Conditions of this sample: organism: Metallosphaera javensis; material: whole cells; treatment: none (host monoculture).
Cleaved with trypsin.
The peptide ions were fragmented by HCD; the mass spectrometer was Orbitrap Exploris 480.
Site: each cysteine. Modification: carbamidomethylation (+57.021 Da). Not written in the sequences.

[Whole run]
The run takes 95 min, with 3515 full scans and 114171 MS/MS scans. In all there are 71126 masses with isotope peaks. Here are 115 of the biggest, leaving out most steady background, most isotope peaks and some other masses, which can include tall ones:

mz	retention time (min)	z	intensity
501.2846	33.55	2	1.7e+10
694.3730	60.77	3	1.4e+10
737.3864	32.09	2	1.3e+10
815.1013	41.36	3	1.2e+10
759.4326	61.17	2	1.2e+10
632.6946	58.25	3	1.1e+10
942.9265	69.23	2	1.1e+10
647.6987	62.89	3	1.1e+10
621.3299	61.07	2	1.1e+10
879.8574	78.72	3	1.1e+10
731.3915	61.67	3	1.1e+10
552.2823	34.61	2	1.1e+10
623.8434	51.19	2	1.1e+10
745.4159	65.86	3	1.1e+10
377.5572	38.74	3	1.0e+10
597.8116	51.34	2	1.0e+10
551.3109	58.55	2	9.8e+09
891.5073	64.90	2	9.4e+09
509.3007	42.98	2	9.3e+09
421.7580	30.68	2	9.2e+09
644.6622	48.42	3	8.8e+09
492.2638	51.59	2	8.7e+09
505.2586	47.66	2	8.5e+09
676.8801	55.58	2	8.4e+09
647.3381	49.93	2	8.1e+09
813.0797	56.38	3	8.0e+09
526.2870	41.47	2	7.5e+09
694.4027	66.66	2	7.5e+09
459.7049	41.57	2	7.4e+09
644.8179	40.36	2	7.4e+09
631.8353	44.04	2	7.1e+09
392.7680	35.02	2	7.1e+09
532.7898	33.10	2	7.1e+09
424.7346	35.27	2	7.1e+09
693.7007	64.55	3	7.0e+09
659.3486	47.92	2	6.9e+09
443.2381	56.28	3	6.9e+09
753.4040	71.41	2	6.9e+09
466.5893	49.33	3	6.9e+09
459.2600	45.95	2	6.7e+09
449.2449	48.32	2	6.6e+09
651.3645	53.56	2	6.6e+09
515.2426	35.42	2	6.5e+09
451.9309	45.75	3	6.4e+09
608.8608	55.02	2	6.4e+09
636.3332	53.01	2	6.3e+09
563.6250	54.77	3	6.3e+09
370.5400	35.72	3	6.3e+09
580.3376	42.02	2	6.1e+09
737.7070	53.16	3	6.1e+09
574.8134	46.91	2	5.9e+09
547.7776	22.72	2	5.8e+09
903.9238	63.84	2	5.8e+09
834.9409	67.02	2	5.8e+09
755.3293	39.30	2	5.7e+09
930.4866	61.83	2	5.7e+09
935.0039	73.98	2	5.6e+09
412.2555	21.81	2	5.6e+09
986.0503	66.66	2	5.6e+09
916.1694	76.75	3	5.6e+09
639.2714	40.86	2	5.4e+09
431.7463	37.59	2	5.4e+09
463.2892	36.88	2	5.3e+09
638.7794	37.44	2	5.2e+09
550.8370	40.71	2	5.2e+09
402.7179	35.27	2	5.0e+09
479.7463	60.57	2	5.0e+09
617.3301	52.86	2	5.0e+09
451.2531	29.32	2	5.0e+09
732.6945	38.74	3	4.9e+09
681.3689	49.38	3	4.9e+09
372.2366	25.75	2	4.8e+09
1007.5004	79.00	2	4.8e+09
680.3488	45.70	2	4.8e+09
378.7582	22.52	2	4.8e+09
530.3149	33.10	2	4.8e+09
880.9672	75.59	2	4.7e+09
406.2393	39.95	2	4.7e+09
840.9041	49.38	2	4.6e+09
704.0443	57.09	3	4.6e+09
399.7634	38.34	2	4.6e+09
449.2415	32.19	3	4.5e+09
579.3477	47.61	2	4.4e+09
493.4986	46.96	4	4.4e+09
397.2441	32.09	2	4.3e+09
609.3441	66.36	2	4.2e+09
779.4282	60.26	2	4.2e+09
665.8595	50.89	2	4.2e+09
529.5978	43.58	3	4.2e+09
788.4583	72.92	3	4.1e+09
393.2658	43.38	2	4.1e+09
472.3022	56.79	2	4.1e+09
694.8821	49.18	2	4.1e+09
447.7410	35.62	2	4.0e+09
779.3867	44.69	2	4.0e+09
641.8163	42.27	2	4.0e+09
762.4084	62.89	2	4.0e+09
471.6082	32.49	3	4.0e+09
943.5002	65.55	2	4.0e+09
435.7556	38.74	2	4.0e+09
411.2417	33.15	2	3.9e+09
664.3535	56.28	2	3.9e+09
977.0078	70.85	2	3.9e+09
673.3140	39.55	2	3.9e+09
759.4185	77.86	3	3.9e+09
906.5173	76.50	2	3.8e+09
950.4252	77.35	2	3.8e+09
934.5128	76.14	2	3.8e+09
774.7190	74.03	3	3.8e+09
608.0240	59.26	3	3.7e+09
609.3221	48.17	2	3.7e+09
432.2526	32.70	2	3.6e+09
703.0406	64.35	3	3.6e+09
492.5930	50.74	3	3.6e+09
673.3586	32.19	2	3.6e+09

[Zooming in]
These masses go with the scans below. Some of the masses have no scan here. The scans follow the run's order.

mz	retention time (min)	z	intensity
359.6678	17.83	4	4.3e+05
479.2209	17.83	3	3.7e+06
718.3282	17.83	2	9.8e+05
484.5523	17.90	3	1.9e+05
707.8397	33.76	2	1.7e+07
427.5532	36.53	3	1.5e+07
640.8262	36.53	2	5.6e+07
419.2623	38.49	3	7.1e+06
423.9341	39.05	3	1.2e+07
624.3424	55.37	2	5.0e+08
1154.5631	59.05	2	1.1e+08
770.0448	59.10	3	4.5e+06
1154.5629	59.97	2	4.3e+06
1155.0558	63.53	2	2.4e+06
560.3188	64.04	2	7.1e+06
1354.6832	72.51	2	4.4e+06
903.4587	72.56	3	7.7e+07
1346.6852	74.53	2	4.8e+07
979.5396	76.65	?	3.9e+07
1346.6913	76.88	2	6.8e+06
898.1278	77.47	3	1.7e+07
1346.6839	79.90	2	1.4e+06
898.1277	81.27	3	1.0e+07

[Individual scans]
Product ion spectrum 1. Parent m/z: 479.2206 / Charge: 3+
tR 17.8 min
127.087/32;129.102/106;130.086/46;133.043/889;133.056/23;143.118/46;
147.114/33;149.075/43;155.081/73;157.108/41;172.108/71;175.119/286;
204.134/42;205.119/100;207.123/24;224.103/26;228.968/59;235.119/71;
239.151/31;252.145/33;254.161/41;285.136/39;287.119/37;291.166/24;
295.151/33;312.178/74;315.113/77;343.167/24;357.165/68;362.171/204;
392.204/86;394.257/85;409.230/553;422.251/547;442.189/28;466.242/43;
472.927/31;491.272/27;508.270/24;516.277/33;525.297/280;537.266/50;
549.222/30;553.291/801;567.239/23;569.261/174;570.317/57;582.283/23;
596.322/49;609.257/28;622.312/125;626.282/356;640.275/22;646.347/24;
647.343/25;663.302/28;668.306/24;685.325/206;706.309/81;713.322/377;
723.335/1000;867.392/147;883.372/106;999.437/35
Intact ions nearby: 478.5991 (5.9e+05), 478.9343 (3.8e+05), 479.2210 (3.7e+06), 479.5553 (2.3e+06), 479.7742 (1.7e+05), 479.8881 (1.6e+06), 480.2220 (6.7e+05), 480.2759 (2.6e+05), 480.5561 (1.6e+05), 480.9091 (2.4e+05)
Candidate sequences:
  RPPAMCPGCPHR, very high, 99%
Fragment ions: y6 723.34, immonium C(cam) 133.04, b5 553.29, y3 409.23, b4 422.25, b6 713.32, y5 626.28, y1 175.12, a5 525.30, a6 685.33, y6++ 362.17, y4 569.26, b8 867.39, y7 883.37, y3++ 205.12, y3-NH3 392.20, a4 394.26, y6-NH3 706.31, int. CPG 315.11, y2 312.18, int. PG 155.08, int. PH 235.12, b6++ 357.17, y1-H2O 157.11, b2 254.16, y4++ 285.14, y2-NH3 295.15, int. PG-CO 127.09, int. PGCPH 549.22, y5-NH3 609.26, y7++ 442.19, int. PH-CO 207.12, y11++ 640.28

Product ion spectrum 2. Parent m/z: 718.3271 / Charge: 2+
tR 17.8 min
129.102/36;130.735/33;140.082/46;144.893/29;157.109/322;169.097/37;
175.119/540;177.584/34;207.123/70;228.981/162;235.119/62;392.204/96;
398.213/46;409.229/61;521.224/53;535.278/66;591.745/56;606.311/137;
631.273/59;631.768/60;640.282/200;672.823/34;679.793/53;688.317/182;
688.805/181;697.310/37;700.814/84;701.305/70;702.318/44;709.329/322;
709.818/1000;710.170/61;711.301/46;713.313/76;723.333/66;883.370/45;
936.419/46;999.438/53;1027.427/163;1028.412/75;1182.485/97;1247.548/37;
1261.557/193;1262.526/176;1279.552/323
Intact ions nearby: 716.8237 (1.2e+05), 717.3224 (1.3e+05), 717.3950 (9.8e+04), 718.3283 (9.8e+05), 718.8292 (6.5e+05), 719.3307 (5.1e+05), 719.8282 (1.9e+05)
Same neutral mass as scan 1, in a different charge state and at about the same time. The peaks in common include that scan's b6, y1, y3, y6, y7 and y11++.
Candidate sequences:
  RPPAMCPGCPHR, very high, 98%
Fragment ions: p-NH3++ 709.82, y1 175.12, y11 1279.55, y1-H2O 157.11, p-H2O++ 709.33, y11++ 640.28, b11 1261.56, y11-NH3 1262.53, b9 1027.43, y10 1182.49, y3-NH3 392.20, b6 713.31, int. PH-CO 207.12, b5-H2O 535.28, y6 723.33, int. PH 235.12, y3 409.23, y11-NH3++ 631.77, b11++ 631.27, y10++ 591.75, a9 999.44, y7 883.37, int. PA 169.10

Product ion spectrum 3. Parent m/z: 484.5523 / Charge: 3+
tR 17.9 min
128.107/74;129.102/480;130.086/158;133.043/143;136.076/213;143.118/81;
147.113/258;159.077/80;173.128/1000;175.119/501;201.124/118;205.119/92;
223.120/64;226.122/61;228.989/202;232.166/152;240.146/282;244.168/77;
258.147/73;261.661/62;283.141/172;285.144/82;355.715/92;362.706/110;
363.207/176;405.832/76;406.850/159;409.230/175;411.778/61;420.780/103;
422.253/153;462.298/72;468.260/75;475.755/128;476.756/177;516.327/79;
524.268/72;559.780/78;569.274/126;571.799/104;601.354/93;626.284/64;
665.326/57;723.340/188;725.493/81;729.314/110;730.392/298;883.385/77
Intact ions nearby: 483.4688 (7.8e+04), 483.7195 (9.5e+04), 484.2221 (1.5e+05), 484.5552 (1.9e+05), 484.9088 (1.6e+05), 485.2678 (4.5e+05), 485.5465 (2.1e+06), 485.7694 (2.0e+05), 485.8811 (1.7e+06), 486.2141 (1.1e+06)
Against scan 1, the neutral mass is about 16.00 Da heavier. The peaks in common include that scan's b4, y1, y3, y3++, y5 and y6. Moved by the same mass: scan 1's b6 to 729.31, b8 to 883.39.
Candidate sequences:
  RPPAM(+15.99)CPGCPHR, very high, 99%
Fragment ions: y1 175.12, y6 723.34, y3 409.23, b4 422.25, immonium C(cam) 133.04, b6 729.31, y3++ 205.12, b5++ 285.14, b8 883.39, y5 626.28

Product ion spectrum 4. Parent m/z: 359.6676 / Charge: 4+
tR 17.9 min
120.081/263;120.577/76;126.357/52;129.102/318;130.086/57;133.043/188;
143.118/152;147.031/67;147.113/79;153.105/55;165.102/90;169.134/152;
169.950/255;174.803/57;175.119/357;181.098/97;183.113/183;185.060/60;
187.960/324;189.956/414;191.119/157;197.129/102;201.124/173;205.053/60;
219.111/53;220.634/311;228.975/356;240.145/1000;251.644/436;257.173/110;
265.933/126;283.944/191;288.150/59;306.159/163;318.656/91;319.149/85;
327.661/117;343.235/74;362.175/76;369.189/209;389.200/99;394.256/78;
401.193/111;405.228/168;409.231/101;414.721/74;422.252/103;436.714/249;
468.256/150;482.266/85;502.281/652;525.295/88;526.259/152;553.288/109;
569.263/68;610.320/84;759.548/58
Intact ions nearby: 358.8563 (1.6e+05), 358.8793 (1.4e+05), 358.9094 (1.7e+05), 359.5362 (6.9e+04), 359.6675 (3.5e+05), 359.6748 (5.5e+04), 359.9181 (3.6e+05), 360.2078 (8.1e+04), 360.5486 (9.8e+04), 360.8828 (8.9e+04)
The same neutral mass as scan 1, in a different charge state and at about the same time. The peaks in common include scan 1's b4, b5, y1, y3, y4 and y6++.
Candidate sequences:
  RPPAMCPGCPHR, high, 90%
Fragment ions: y1 175.12, immonium C(cam) 133.04, b4-NH3 405.23, b5 553.29, b4 422.25, y3 409.23, a5 525.30, a4 394.26, y6++ 362.18, y4 569.26

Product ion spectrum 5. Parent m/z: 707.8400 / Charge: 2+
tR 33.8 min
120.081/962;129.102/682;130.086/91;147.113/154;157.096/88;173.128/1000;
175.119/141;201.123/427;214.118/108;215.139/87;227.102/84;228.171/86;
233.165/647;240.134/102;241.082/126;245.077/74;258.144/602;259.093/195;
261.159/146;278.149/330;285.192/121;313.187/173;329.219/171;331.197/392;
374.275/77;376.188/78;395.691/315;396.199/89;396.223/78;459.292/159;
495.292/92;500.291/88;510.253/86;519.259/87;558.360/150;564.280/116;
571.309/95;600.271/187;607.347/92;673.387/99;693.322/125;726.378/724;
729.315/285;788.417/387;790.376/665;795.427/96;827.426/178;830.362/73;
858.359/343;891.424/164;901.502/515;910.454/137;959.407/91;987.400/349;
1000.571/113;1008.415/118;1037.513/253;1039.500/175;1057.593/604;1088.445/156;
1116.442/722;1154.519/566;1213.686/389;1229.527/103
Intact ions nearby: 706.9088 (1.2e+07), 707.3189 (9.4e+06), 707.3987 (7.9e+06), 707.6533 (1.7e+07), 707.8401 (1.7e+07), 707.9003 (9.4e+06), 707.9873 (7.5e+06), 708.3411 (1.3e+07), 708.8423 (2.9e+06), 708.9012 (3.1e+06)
Candidate sequences:
  FLDEDEYEKVK, very high, 99%
Fragment ions: immonium F 120.08, y1-H2O 129.10, a2 233.17, y9 1154.52, y8 1039.50, y1 147.11, b2 261.16, y7 910.45, y6 795.43, y1-NH3 130.09, y2-H2O 228.17, b3 376.19, y3 374.28
Apparently also in the isolation window: RAENEEEEELTPELM(+15.99)ER (3+, m/z 707.32): y1 175.12, y4 564.28, b5 600.27, y5 693.32, b6 729.32, y6 790.38, b7 858.36, y7 891.42, b8 987.40, b9 1116.44, b10 1229.53

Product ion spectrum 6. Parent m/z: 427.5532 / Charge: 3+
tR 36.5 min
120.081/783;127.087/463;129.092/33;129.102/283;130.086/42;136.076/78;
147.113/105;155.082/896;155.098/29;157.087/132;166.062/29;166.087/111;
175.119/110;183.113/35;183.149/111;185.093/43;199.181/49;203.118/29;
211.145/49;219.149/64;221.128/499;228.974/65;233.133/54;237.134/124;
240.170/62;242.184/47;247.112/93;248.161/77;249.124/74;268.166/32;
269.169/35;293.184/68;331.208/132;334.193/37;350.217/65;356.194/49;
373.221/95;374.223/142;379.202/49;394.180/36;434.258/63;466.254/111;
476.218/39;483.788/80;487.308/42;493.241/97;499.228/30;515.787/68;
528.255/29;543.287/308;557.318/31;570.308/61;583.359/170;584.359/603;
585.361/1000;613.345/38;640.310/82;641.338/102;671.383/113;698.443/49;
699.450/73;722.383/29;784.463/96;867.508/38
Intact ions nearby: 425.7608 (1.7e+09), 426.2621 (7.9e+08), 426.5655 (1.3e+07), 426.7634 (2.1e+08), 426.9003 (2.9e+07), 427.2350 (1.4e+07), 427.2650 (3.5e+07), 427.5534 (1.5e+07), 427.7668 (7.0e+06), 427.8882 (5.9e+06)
Candidate sequences:
  VHLYGAFNMTK, very high, 99%
Fragment ions: immonium F 120.08, y1-H2O 129.10, b2 237.13, y1 147.11, b6 641.34, y4 493.24, y5 640.31, immonium Y 136.08, y2 248.16, b3 350.22, b5 570.31, y3 379.20, y1-NH3 130.09, y4-NH3 476.22, a6 613.35
Apparently also in the isolation window: TFVM(+15.99)IKPDGVR (3+, m/z 426.90): y1 175.12, b2 249.12, y3 331.21, y5 543.29, y6 671.38, y7 784.46

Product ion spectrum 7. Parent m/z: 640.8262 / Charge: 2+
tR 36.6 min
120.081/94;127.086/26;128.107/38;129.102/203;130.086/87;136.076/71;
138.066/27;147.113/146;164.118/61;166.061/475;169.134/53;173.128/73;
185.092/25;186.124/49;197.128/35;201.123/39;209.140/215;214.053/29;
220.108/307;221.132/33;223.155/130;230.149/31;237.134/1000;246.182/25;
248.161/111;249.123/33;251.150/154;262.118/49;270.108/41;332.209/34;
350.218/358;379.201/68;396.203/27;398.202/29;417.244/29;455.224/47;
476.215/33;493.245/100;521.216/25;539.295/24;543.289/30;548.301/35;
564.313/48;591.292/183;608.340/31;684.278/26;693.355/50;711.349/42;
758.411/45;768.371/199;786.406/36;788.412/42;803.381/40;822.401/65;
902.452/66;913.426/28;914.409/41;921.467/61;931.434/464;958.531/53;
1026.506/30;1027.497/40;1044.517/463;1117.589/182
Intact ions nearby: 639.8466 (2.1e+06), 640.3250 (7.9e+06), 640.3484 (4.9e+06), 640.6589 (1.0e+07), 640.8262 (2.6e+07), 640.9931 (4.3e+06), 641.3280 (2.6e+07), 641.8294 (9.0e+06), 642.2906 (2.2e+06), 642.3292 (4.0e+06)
The same neutral mass as scan 6, in a different charge state and at about the same time. Recurring here: scan 6's b2, b3, y1, y2, y3 and y4.
Candidate sequences:
  VHLYGAFNMTK, very high, 99%
Fragment ions: b2 237.13, y8 931.43, y9 1044.52, b3 350.22, a2 209.14, y1-H2O 129.10, y7 768.37, y10++ 591.29, int. HL 251.15, y1 147.11, int. HL-CO 223.16, y2 248.16, y4 493.25, immonium F 120.08, y1-NH3 130.09, immonium Y 136.08, y3 379.20, b8 902.45, int. FN 262.12, y6 711.35, b7 788.41, y8-NH3 914.41, y9-NH3 1027.50, b3-H2O 332.21, y4-NH3 476.22, y2-H2O 230.15, y9-H2O 1026.51, y8-H2O 913.43

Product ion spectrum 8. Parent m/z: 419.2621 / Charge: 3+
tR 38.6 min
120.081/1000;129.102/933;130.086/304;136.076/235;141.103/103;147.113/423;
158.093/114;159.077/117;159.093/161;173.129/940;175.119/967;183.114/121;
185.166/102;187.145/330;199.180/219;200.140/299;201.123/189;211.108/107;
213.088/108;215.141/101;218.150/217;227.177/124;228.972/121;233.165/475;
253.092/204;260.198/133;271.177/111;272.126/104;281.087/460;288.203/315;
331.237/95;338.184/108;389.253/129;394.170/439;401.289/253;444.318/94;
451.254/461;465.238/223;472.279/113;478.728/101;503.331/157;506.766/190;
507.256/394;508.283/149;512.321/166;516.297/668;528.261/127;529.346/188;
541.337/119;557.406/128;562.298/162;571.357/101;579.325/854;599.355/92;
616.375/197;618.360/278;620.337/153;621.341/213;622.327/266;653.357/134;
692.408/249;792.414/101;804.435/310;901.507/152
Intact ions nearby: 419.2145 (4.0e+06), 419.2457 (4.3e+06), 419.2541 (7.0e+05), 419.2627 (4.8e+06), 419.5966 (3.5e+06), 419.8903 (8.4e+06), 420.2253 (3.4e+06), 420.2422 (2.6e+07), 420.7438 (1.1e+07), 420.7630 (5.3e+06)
Candidate sequences:
  LLKGEVSQLLR, very high, 99%
Fragment ions: y1 175.12, y8++ 451.25, y2 288.20, y3 401.29, a2 199.18, y5 616.38, y4 529.35, y4-NH3 512.32, y8 901.51, b2 227.18, b5 541.34, y1-NH3 158.09, y2-NH3 271.18, y5-NH3 599.36

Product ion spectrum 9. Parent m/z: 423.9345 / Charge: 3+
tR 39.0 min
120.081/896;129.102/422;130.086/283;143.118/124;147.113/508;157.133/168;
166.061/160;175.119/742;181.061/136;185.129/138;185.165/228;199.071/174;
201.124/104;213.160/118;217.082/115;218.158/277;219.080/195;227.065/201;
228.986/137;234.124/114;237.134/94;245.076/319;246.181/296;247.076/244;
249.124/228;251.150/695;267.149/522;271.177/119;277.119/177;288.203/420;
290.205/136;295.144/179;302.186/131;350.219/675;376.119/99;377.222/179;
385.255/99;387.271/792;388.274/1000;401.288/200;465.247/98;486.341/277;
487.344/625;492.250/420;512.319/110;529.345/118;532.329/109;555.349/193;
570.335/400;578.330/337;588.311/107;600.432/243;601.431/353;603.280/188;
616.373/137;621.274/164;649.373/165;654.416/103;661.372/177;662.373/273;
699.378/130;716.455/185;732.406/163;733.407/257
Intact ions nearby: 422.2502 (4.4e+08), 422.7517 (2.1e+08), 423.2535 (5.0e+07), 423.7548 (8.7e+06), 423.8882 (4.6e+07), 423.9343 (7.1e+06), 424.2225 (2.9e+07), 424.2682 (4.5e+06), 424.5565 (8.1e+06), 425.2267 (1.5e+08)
Candidate sequences:
  LLK(+14.02)GEVSQLLR, very low, 30%
  LLKGE(+14.02)VSQLLR, very low, 10%
Fragment ions, assuming the first: y1 175.12, y2 288.20, y10-NH3++ 570.34, y3 401.29, b5 555.35, y5 616.37, y2-NH3 271.18, y4 529.35, y4-NH3 512.32, b6 654.42

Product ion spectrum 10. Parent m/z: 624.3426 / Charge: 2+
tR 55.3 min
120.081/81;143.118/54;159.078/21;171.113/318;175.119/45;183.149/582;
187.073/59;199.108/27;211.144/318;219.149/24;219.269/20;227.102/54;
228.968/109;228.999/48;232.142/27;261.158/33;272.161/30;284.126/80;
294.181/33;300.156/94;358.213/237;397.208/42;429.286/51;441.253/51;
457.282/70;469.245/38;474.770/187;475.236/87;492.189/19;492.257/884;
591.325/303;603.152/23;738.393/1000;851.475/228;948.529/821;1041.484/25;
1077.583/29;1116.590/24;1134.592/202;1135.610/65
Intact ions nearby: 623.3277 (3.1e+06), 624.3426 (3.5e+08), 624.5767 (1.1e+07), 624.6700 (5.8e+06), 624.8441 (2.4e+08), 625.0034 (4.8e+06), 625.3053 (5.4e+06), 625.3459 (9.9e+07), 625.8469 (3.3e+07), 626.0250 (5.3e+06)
Candidate sequences:
  IGEPIFVPYGR, very high, 99%
Fragment ions: y6 738.39, y4 492.26, y8 948.53, int. PI-CO 183.15, b2 171.11, int. PI 211.14, y5 591.33, int. PIF 358.21, y7 851.48, y10 1134.59, y8++ 474.77, b3 300.16, y4-NH3 475.24, immonium F 120.08, int. GEP 284.13, int. PIFV 457.28, int. GE 187.07, a2 143.12, int. EP 227.10, y1 175.12, b4 397.21, int. IF 261.16, a3 272.16, y9 1077.58, y2 232.14, int. EP-CO 199.11, y10-H2O 1116.59, int. GE-CO 159.08

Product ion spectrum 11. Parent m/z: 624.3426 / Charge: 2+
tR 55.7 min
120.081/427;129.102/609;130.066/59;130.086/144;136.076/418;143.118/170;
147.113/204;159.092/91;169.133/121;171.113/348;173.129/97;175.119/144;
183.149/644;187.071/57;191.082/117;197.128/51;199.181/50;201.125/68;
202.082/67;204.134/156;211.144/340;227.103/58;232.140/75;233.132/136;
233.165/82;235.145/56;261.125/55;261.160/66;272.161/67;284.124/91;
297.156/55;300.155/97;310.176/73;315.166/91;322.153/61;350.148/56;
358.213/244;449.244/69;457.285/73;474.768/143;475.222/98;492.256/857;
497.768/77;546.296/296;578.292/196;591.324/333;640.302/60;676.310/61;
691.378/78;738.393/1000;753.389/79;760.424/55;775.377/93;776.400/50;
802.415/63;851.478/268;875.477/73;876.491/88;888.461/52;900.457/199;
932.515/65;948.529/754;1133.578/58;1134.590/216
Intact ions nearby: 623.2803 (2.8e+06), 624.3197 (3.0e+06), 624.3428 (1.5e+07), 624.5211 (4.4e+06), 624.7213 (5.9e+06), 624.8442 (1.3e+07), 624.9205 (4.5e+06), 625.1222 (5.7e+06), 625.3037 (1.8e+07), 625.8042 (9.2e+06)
The same precursor as scan 10 and at about the same time. The peaks in common include that scan's y2, y4, y5, y6, y7, y8, y8++ and y10.
Candidate sequences:
  IGEPIFVPYGR, very high, 99%
Fragment ions: y6 738.39, y4 492.26, y8 948.53, int. PI-CO 183.15, immonium F 120.08, immonium Y 136.08, b2 171.11, int. PI 211.14, y5 591.32, y7 851.48, int. PIF 358.21, y10 1134.59, a2 143.12, y1 175.12, y8++ 474.77, int. VP-CO 169.13, b3 300.16, int. GEP 284.12, int. IF-CO 233.17, y2 232.14, a3 272.16, int. IF 261.16, int. EP 227.10, int. GE 187.07, int. PY 261.13, int. VP 197.13

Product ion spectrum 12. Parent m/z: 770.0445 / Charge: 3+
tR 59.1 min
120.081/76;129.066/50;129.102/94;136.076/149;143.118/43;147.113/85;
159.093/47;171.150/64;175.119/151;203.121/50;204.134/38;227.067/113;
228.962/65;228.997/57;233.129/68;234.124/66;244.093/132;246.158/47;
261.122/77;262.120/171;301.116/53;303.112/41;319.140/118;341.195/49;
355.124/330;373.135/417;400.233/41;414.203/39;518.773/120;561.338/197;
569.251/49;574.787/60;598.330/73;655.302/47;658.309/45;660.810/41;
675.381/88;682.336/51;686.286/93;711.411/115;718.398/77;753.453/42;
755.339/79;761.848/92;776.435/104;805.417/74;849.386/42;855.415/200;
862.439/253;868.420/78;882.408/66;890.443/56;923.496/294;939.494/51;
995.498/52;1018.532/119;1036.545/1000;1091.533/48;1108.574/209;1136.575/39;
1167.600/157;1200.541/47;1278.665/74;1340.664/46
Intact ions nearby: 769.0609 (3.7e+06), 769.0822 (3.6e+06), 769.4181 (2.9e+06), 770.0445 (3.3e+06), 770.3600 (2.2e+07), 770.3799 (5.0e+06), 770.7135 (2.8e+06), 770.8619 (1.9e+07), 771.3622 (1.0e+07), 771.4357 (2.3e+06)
Candidate sequences:
  YTDSPVWIEAQGVGSGTANLSR, high, 90%
Fragment ions: y9 862.44, y1 175.12, immonium Y 136.08, y11 1018.53, y8 805.42, immonium W 159.09, b7 849.39
Apparently also in the isolation window: EDQMPYTNPFGLK (2+, m/z 770.36): y1 147.11, b3 373.14, y5 561.34, y6 675.38, y7 776.44, y8 939.49, y9 1036.55

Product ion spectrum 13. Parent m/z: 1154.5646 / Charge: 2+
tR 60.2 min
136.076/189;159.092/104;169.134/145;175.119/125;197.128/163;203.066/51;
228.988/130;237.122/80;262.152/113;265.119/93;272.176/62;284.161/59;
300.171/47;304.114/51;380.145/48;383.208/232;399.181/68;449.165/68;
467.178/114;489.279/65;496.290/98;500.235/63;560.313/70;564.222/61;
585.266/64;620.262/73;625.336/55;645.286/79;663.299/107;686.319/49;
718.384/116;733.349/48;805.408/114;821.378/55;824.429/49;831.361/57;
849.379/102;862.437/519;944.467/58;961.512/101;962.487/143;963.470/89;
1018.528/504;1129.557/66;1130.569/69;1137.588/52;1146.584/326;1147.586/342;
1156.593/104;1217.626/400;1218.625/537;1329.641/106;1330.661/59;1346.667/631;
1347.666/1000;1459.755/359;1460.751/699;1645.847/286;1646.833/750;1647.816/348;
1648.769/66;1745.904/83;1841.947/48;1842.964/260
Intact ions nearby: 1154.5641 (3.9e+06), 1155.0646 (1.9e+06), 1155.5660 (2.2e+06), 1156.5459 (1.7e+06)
Same neutral mass as scan 12, in a different charge state. The peaks in common include scan 12's b7, y1, y8, y9 and y11.
Candidate sequences:
  YTDSPVWIEAQGVGSGTANLSR, very high, 99%
Fragment ions: y14 M+1 1347.67, y14 1346.67, y13 M+1 1218.63, y9 862.44, y11 1018.53, y13 1217.63, y15 1459.76, y12 M+1 1147.59, y12 1146.58, y16 1645.85, int. PVW 383.21, immonium Y 136.08, int. PV 197.13, int. PV-CO 169.13, y1 175.12, y7 718.38, y8 805.41, b4 467.18, y2 262.15, b6 663.30, y14-NH3 1329.64, immonium W 159.09, b7 849.38, y10 961.51, int. PVWI 496.29, b2 265.12, a2 237.12, b6-H2O 645.29, y5 560.31, y12-NH3 M+1 1130.57, b4-H2O 449.17, y12-NH3 1129.56, y4 489.28, int. WI-CO 272.18, int. SPV 284.16, b7-H2O 831.36, int. PVWIE 625.34, a7 821.38, int. DS 203.07, int. TDS 304.11, b3 380.15, y18 1841.95, int. WI 300.17

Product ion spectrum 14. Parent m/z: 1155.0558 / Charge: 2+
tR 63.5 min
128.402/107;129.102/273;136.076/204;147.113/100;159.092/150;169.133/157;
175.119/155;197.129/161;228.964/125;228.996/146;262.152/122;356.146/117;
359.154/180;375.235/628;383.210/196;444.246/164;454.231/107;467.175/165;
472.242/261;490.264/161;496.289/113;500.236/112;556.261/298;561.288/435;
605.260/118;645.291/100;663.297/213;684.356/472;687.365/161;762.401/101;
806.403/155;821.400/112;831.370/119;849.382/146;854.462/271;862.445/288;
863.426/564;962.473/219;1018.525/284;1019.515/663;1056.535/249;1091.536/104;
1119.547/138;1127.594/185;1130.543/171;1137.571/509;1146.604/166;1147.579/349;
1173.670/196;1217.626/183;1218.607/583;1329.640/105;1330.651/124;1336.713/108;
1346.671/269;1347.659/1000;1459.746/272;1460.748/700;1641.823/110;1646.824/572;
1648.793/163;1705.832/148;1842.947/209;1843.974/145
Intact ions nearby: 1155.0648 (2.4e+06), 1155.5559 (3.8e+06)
Relative to scan 13, the neutral mass is about 0.98 Da heavier. The peaks in common include that scan's b4, b6, b7, y1 and y2. Moved by the same mass: that scan's y4 to 490.26, y8 to 806.40, y9 to 863.43, y11 to 1019.52, y12 to 1147.58.
Candidate sequences:
  YTDSPVWIEAQGVGSGTAN(+0.98)LSR, very high, 99%
Fragment ions: y14 1347.66, y15 1460.75, y11 1019.52, y3 375.24, y13 1218.61, y16 1646.82, y9 863.43, y12 1147.58, b8 962.47, b6 663.30, y18 1842.95, immonium Y 136.08, int. PVW 383.21, y12-NH3 1130.54, b4 467.18, y4 490.26, int. PV 197.13, int. PV-CO 169.13, y8 806.40, y1 175.12, immonium W 159.09, b7 849.38, y14-H2O M+1 1330.65, y2 262.15, b7-H2O 831.37, y14-H2O 1329.64, b6-H2O 645.29

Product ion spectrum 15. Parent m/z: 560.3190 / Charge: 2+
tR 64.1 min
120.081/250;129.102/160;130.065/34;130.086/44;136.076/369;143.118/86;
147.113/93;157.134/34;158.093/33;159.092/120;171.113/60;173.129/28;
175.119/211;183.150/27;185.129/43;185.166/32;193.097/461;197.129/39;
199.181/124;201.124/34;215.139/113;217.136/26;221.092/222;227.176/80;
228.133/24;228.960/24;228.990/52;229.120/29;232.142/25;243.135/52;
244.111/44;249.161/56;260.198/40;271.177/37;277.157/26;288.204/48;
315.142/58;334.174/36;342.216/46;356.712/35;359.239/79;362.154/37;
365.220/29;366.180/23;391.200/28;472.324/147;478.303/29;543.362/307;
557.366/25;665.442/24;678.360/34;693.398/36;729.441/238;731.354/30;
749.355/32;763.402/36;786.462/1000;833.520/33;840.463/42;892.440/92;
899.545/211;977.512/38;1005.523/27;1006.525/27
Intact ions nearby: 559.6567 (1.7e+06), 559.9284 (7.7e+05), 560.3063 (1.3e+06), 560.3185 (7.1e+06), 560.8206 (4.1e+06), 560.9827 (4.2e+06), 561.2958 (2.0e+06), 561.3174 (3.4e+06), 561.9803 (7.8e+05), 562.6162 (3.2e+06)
Candidate sequences:
  GYIGWALALR, very high, 98%
Fragment ions: y7 786.46, a2 193.10, immonium Y 136.08, y5 543.36, y6 729.44, b2 221.09, y1 175.12, y8 899.55, y4 472.32, immonium W 159.09, int. IG-CO 143.12, y3 359.24, int. IG 171.11, int. GWA 315.14, int. YI-CO 249.16, y2 288.20, y3-NH3 342.22, int. AL 185.13, y2-NH3 271.18, b3 334.17, y6-NH3++ 356.71, int. AL-CO 157.13, y1-NH3 158.09, y6++ 365.22, b4 391.20, int. YI 277.16

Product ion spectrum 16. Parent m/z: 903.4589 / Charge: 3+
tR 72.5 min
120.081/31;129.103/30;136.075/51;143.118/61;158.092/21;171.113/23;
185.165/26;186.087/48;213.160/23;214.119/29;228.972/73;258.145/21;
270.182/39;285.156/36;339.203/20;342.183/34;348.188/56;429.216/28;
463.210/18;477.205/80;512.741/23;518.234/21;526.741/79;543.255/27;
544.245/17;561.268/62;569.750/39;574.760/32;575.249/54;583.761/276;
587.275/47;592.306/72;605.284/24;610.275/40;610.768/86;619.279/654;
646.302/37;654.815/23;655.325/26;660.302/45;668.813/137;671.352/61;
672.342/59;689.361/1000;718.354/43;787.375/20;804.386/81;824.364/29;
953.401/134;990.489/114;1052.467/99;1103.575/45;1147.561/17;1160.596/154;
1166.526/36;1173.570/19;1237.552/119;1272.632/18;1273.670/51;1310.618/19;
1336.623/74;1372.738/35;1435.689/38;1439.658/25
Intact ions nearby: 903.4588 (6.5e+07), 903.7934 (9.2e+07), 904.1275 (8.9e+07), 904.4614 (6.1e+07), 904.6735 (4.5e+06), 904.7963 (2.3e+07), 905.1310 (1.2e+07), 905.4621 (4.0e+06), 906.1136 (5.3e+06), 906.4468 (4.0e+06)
Candidate sequences:
  DSM(+15.99)AK(+14.02)FNEVNAVVLGISVDPPFSNK, low, 40%
  D(+14.02)SM(+15.99)AKFNEVNAVVLGISVDPPFSNK, very low, 25%
  DSM(+15.99)AK(+14.02)FNEVNAVVIGISVDPPFSNK, very low, 15%
Fragment ions, assuming the first: y6 689.36, b11++ 619.28, b10++ 583.76, y11 1160.60, b12++ 668.81, b8 953.40, b11 1237.55, y9 990.49, b9 1052.47, b11-NH3++ 610.77, y7 804.39, b8++ 477.21, b9++ 526.74, b12 1336.62, y5 592.31, y6-H2O 671.35, int. AV-CO 143.12, y6-NH3 672.34, y3 348.19, b10-NH3++ 575.25, y12 1273.67, int. NA 186.09, y10 1103.58, b12-NH3++ 660.30, b13++ 718.35, b11-H2O++ 610.28, int. AVV 270.18, b13 1435.69, b10 1166.53, int. VNA 285.16, y13 1372.74, int. PPF 342.18, b10-H2O++ 574.76, immonium F 120.08, y1-H2O 129.10, b7 824.36, int. VN 214.12, int. PPFS 429.22, int. PPFSN 543.26, int. VL-CO 185.17, int. VL 213.16, int. AV 171.11, int. NA-CO 158.09, int. GIS 258.15, b24-H2O++ 1272.63

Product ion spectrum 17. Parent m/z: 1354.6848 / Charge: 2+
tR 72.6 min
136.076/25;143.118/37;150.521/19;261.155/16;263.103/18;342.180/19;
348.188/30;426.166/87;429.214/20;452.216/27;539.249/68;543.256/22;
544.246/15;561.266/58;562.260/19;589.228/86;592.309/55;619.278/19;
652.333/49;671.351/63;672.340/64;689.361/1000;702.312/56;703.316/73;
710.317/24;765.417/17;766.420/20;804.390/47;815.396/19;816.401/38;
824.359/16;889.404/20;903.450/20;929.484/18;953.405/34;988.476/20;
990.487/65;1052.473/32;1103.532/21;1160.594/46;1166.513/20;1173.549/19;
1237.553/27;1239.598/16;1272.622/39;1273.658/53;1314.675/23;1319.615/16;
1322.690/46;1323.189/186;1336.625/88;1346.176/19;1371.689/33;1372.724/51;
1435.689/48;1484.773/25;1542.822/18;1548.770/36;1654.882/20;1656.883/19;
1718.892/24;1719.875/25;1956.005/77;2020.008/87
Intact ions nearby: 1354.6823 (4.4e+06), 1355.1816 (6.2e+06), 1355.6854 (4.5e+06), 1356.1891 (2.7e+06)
Candidate sequences:
  DSM(+15.99)AK(+14.02)FNEVNAVVLGISVDPPFSNK, low, 45%
  D(+14.02)SM(+15.99)AKFNEVNAVVLGISVDPPFSNK, very low, 25%
  DSM(+15.99)AK(+14.02)FNEVNAVVIGISVDPPFSNK, very low, 15%
Fragment ions, assuming the first: y6 689.36, b12 1336.63, b19 2020.01, b19-CH4SO 1956.01, y9 990.49, y6-NH3 672.34, y6-H2O 671.35, y5 592.31, b13 1435.69, y7 804.39, y11 1160.59, p-CH4SO++ 1322.69, b24-H2O++ 1272.62, b14 1548.77, b8 953.41, b13-CH4SO 1371.69, b9 1052.47, y3 348.19, b11 1237.55, b14-CH4SO 1484.77, b16 1718.89, b6 710.32, int. PPFSN 543.26, b9-CH4SO 988.48, b10 1166.51, int. PPFS 429.21, b8-CH4SO 889.40, y8 903.45, b16-CH4SO 1654.88, b11-CH4SO 1173.55, p-NH3++ 1346.18, int. PPF 342.18, y16 1656.88, y2 261.16, b7 824.36

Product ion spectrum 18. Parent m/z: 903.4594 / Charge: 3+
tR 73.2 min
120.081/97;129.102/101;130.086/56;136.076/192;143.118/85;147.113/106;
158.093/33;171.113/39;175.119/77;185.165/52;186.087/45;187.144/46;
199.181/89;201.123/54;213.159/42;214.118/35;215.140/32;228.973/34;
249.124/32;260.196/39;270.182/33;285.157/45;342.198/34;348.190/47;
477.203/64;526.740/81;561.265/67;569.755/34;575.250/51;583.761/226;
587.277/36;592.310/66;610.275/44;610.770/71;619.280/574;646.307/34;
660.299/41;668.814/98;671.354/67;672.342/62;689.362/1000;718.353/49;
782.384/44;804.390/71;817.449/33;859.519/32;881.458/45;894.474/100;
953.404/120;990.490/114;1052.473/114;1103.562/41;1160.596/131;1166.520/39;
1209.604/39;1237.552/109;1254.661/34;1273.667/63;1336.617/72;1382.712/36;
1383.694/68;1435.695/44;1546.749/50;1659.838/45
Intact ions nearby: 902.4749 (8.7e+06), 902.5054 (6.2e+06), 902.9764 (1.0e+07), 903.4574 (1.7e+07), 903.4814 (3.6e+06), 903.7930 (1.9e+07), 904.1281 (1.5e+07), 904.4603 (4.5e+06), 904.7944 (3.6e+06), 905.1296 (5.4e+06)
Candidate sequences:
  DSM(+15.99)AK(+14.02)FNEVNAVVLGISVDPPFSNK, very low, 35%
  D(+14.02)SM(+15.99)AKFNEVNAVVLGISVDPPFSNK, very low, 20%
  DSM(+15.99)AK(+14.02)FNEVNAVVIGISVDPPFSNK, very low, 15%
  DSM(+15.99)AKFNE(+14.02)VNAVVLGISVDPPFSNK, very low, 10%
Fragment ions, assuming the first: y6 689.36, b11++ 619.28, b10++ 583.76, y11 1160.60, b8 953.40, b9 1052.47, y9 990.49, b11 1237.55, y1 147.11, y1-H2O 129.10, b12++ 668.81, immonium F 120.08, int. AV-CO 143.12, b9++ 526.74, b12 1336.62, b11-NH3++ 610.77, y7 804.39, y6-H2O 671.35, y5 592.31, b8++ 477.20, y6-NH3 672.34, y1-NH3 130.09, int. IS 201.12, int. VL-CO 185.17, b10-NH3++ 575.25, b13++ 718.35, y3 348.19, int. VNA 285.16, int. NA 186.09, b13 1435.70, b11-H2O++ 610.28, int. VL 213.16, b12-NH3++ 660.30, b10 1166.52, int. AV 171.11, int. VN 214.12, int. NA-CO 158.09, int. AVV 270.18

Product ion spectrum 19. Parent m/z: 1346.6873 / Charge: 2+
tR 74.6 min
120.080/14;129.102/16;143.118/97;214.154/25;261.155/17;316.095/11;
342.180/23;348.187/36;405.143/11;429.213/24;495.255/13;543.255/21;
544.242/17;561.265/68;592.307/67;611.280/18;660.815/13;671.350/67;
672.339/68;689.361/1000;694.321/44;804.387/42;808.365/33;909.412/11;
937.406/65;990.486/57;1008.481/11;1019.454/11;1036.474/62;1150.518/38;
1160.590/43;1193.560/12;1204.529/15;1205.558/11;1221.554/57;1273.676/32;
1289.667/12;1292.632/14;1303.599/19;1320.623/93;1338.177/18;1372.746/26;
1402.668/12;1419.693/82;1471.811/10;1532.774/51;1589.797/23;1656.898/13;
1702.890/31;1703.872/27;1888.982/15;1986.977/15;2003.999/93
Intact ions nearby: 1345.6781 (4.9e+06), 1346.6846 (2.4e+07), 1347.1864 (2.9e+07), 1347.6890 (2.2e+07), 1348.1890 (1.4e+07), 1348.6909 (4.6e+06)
Candidate sequences:
  DSMAK(+14.02)FNEVNAVVLGISVDPPFSNK, moderate, 65%
  DSMAK(+14.02)FNEVNAVVIGISVDPPFSNK, very low, 25%
Fragment ions, assuming the first: y6 689.36, b19 2004.00, b12 1320.62, b13 1419.69, y6-NH3 672.34, y5 592.31, y6-H2O 671.35, b8 937.41, b9 1036.47, b11 1221.55, y9 990.49, b14 1532.77, b6 694.32, y11 1160.59, y7 804.39, b10 1150.52, y3 348.19, b7 808.37, y12 1273.68, b16 1702.89, y13 1372.75, int. AK(+14.02) 214.15, int. PPFS 429.21, int. PPF 342.18, b15 1589.80, int. PPFSN 543.26, b12-NH3 1303.60, p-NH3++ 1338.18, y2 261.16, y1-H2O 129.10, b19-NH3 1986.98, b18 1888.98, b11-NH3 1204.53, immonium F 120.08, a12 1292.63, y4 495.26, b12++ 660.82, y16 1656.90, a11 1193.56, b13-NH3 1402.67, a8 909.41, b4 405.14, b3-H2O 316.10, a9 1008.48, b9-NH3 1019.45, y14 1471.81

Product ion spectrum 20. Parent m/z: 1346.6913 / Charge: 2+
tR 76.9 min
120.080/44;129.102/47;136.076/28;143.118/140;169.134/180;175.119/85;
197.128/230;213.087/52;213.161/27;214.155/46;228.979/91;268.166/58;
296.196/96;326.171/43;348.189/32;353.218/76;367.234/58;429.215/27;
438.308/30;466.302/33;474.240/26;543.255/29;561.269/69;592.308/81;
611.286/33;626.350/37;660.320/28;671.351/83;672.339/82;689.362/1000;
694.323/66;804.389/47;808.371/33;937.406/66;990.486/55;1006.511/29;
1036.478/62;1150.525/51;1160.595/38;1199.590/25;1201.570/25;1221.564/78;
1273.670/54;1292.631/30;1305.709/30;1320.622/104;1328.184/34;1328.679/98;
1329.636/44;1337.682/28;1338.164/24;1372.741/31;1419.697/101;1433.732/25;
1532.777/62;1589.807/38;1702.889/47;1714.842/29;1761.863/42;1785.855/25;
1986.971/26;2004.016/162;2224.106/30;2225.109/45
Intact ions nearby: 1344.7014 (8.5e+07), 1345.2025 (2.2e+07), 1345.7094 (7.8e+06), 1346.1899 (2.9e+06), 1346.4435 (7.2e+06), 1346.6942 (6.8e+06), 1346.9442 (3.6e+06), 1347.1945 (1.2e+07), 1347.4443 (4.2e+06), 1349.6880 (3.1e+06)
Candidate sequences: no peptide assigned

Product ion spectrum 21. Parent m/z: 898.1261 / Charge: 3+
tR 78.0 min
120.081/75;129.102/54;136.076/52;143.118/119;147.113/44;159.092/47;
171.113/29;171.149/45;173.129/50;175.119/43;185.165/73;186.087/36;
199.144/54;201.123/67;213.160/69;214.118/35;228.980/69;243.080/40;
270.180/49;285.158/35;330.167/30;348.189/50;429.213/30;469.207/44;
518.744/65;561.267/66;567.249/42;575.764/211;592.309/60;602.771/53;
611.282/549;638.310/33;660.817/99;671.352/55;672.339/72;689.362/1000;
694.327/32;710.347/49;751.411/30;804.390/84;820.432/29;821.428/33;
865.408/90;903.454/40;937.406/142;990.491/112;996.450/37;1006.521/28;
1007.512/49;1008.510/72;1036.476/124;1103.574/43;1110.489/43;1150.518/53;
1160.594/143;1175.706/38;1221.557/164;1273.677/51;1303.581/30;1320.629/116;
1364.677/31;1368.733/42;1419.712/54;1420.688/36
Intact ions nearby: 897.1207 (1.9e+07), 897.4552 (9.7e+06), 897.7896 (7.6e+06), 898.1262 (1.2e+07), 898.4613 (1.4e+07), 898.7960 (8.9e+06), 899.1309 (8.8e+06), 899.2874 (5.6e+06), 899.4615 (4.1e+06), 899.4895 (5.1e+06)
Candidate sequences:
  DSMAK(+14.02)FNEVNAVVLGISVDPPFSNK, low, 40%
  D(+14.02)SMAKFNEVNAVVLGISVDPPFSNK, very low, 25%
  DSMAK(+14.02)FNEVNAVVIGISVDPPFSNK, very low, 15%
Fragment ions, assuming the first: y6 689.36, b11++ 611.28, b10++ 575.76, b11 1221.56, y11 1160.59, b8 937.41, b9 1036.48, int. AV-CO 143.12, b12 1320.63, y9 990.49, b12++ 660.82, y7 804.39, immonium F 120.08, int. VL-CO 185.17, y6-NH3 672.34, int. VL 213.16, int. IS 201.12, b9++ 518.74, y5 592.31, y6-H2O 671.35, int. VV 199.14, y1-H2O 129.10, b10 1150.52, b11-NH3++ 602.77, y12 1273.68, int. IS-CO 173.13, y3 348.19, int. AVV 270.18, b13++ 710.35, int. VV-CO 171.15, b8++ 469.21, y1 147.11, y10 1103.57, b10-NH3++ 567.25, y8 903.45, int. NA 186.09, int. VN 214.12, int. VNA 285.16, b6 694.33, int. PPFS 429.21, int. AV 171.11, y16-NH3++ 820.43

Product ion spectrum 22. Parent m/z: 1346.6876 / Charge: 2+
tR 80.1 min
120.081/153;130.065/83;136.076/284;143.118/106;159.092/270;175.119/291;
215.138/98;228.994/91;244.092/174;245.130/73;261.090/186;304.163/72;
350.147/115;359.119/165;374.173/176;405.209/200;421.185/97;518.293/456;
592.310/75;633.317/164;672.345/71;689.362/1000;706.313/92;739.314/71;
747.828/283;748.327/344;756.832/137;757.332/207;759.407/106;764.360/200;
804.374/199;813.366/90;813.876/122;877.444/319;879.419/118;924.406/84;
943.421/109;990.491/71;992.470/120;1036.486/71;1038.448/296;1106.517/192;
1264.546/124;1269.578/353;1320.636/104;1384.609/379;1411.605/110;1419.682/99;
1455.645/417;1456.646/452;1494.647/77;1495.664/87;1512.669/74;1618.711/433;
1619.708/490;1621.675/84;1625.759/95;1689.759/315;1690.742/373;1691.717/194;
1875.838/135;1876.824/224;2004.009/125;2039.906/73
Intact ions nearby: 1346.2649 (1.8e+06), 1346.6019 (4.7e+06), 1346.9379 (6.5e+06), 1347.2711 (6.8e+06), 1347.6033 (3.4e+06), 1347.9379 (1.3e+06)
Candidate sequences: unknown

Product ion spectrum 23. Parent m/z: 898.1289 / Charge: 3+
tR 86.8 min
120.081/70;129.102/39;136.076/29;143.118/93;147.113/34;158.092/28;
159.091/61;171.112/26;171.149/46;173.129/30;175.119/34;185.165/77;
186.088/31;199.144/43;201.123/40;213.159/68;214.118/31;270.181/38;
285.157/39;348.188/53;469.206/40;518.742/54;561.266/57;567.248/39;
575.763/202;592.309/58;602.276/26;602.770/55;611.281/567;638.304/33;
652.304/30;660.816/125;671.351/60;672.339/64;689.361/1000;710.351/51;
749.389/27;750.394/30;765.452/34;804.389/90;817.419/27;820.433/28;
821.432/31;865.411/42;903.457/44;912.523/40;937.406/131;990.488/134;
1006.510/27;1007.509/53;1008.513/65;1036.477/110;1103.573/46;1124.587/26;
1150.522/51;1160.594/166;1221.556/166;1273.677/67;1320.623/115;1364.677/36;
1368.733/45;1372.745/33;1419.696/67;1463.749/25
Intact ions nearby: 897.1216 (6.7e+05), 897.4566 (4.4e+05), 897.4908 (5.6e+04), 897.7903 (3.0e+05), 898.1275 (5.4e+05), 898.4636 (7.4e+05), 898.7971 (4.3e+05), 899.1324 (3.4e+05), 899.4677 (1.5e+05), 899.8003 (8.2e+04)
Candidate sequences:
  DSMAK(+14.02)FNEVNAVVLGISVDPPFSNK, very low, 35%
  D(+14.02)SMAKFNEVNAVVLGISVDPPFSNK, very low, 20%
  DSMAK(+14.02)FNEVNAVVIGISVDPPFSNK, very low, 15%
  DSMAKFNE(+14.02)VNAVVLGISVDPPFSNK, very low, 10%
Fragment ions, assuming the first: y6 689.36, b11++ 611.28, b10++ 575.76, b11 1221.56, y11 1160.59, y9 990.49, b8 937.41, b12++ 660.82, b12 1320.62, b9 1036.48, int. AV-CO 143.12, y7 804.39, int. VL-CO 185.17, immonium F 120.08, int. VL 213.16, b13 1419.70, y12 1273.68, y6-NH3 672.34, y6-H2O 671.35, y5 592.31, b11-NH3++ 602.77, b9++ 518.74, y3 348.19, b10 1150.52, b13++ 710.35, int. VV-CO 171.15, y10 1103.57, y8 903.46, int. VV 199.14, b8++ 469.21, int. IS 201.12, y1-H2O 129.10, int. VNA 285.16, b10-NH3++ 567.25, int. AVV 270.18, y1 147.11, y13 1372.75, int. NA 186.09, int. VN 214.12, int. IS-CO 173.13, b12-NH3++ 652.30, int. NA-CO 158.09, y16-NH3++ 820.43, b11-H2O++ 602.28, int. AV 171.11

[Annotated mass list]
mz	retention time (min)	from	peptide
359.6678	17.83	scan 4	RPPAMCPGCPHR
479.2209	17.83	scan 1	RPPAMCPGCPHR
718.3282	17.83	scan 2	RPPAMCPGCPHR
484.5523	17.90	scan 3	RPPAM(+15.99)CPGCPHR
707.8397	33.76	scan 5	FLDEDEYEKVK
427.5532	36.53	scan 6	VHLYGAFNMTK
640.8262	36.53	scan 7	VHLYGAFNMTK
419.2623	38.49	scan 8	LLKGEVSQLLR
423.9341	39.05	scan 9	LLK(+14.02)GEVSQLLR (only a guess)
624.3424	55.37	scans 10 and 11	IGEPIFVPYGR
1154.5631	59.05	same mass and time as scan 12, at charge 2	YTDSPVWIEAQGVGSGTANLSR
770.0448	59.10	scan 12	YTDSPVWIEAQGVGSGTANLSR
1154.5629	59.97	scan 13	YTDSPVWIEAQGVGSGTANLSR
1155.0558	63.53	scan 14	YTDSPVWIEAQGVGSGTAN(+0.98)LSR
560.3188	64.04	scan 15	GYIGWALALR
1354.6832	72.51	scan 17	DSM(+15.99)AK(+14.02)FNEVNAVVLGISVDPPFSNK (site uncertain)
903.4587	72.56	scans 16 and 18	DSM(+15.99)AK(+14.02)FNEVNAVVLGISVDPPFSNK (site uncertain)
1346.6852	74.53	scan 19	DSMAK(+14.02)FNEVNAVVLGISVDPPFSNK (I or L uncertain)
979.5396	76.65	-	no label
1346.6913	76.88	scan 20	no label
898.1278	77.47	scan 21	DSMAK(+14.02)FNEVNAVVLGISVDPPFSNK (site uncertain)
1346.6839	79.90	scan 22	no label
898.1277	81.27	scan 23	DSMAK(+14.02)FNEVNAVVLGISVDPPFSNK (site uncertain)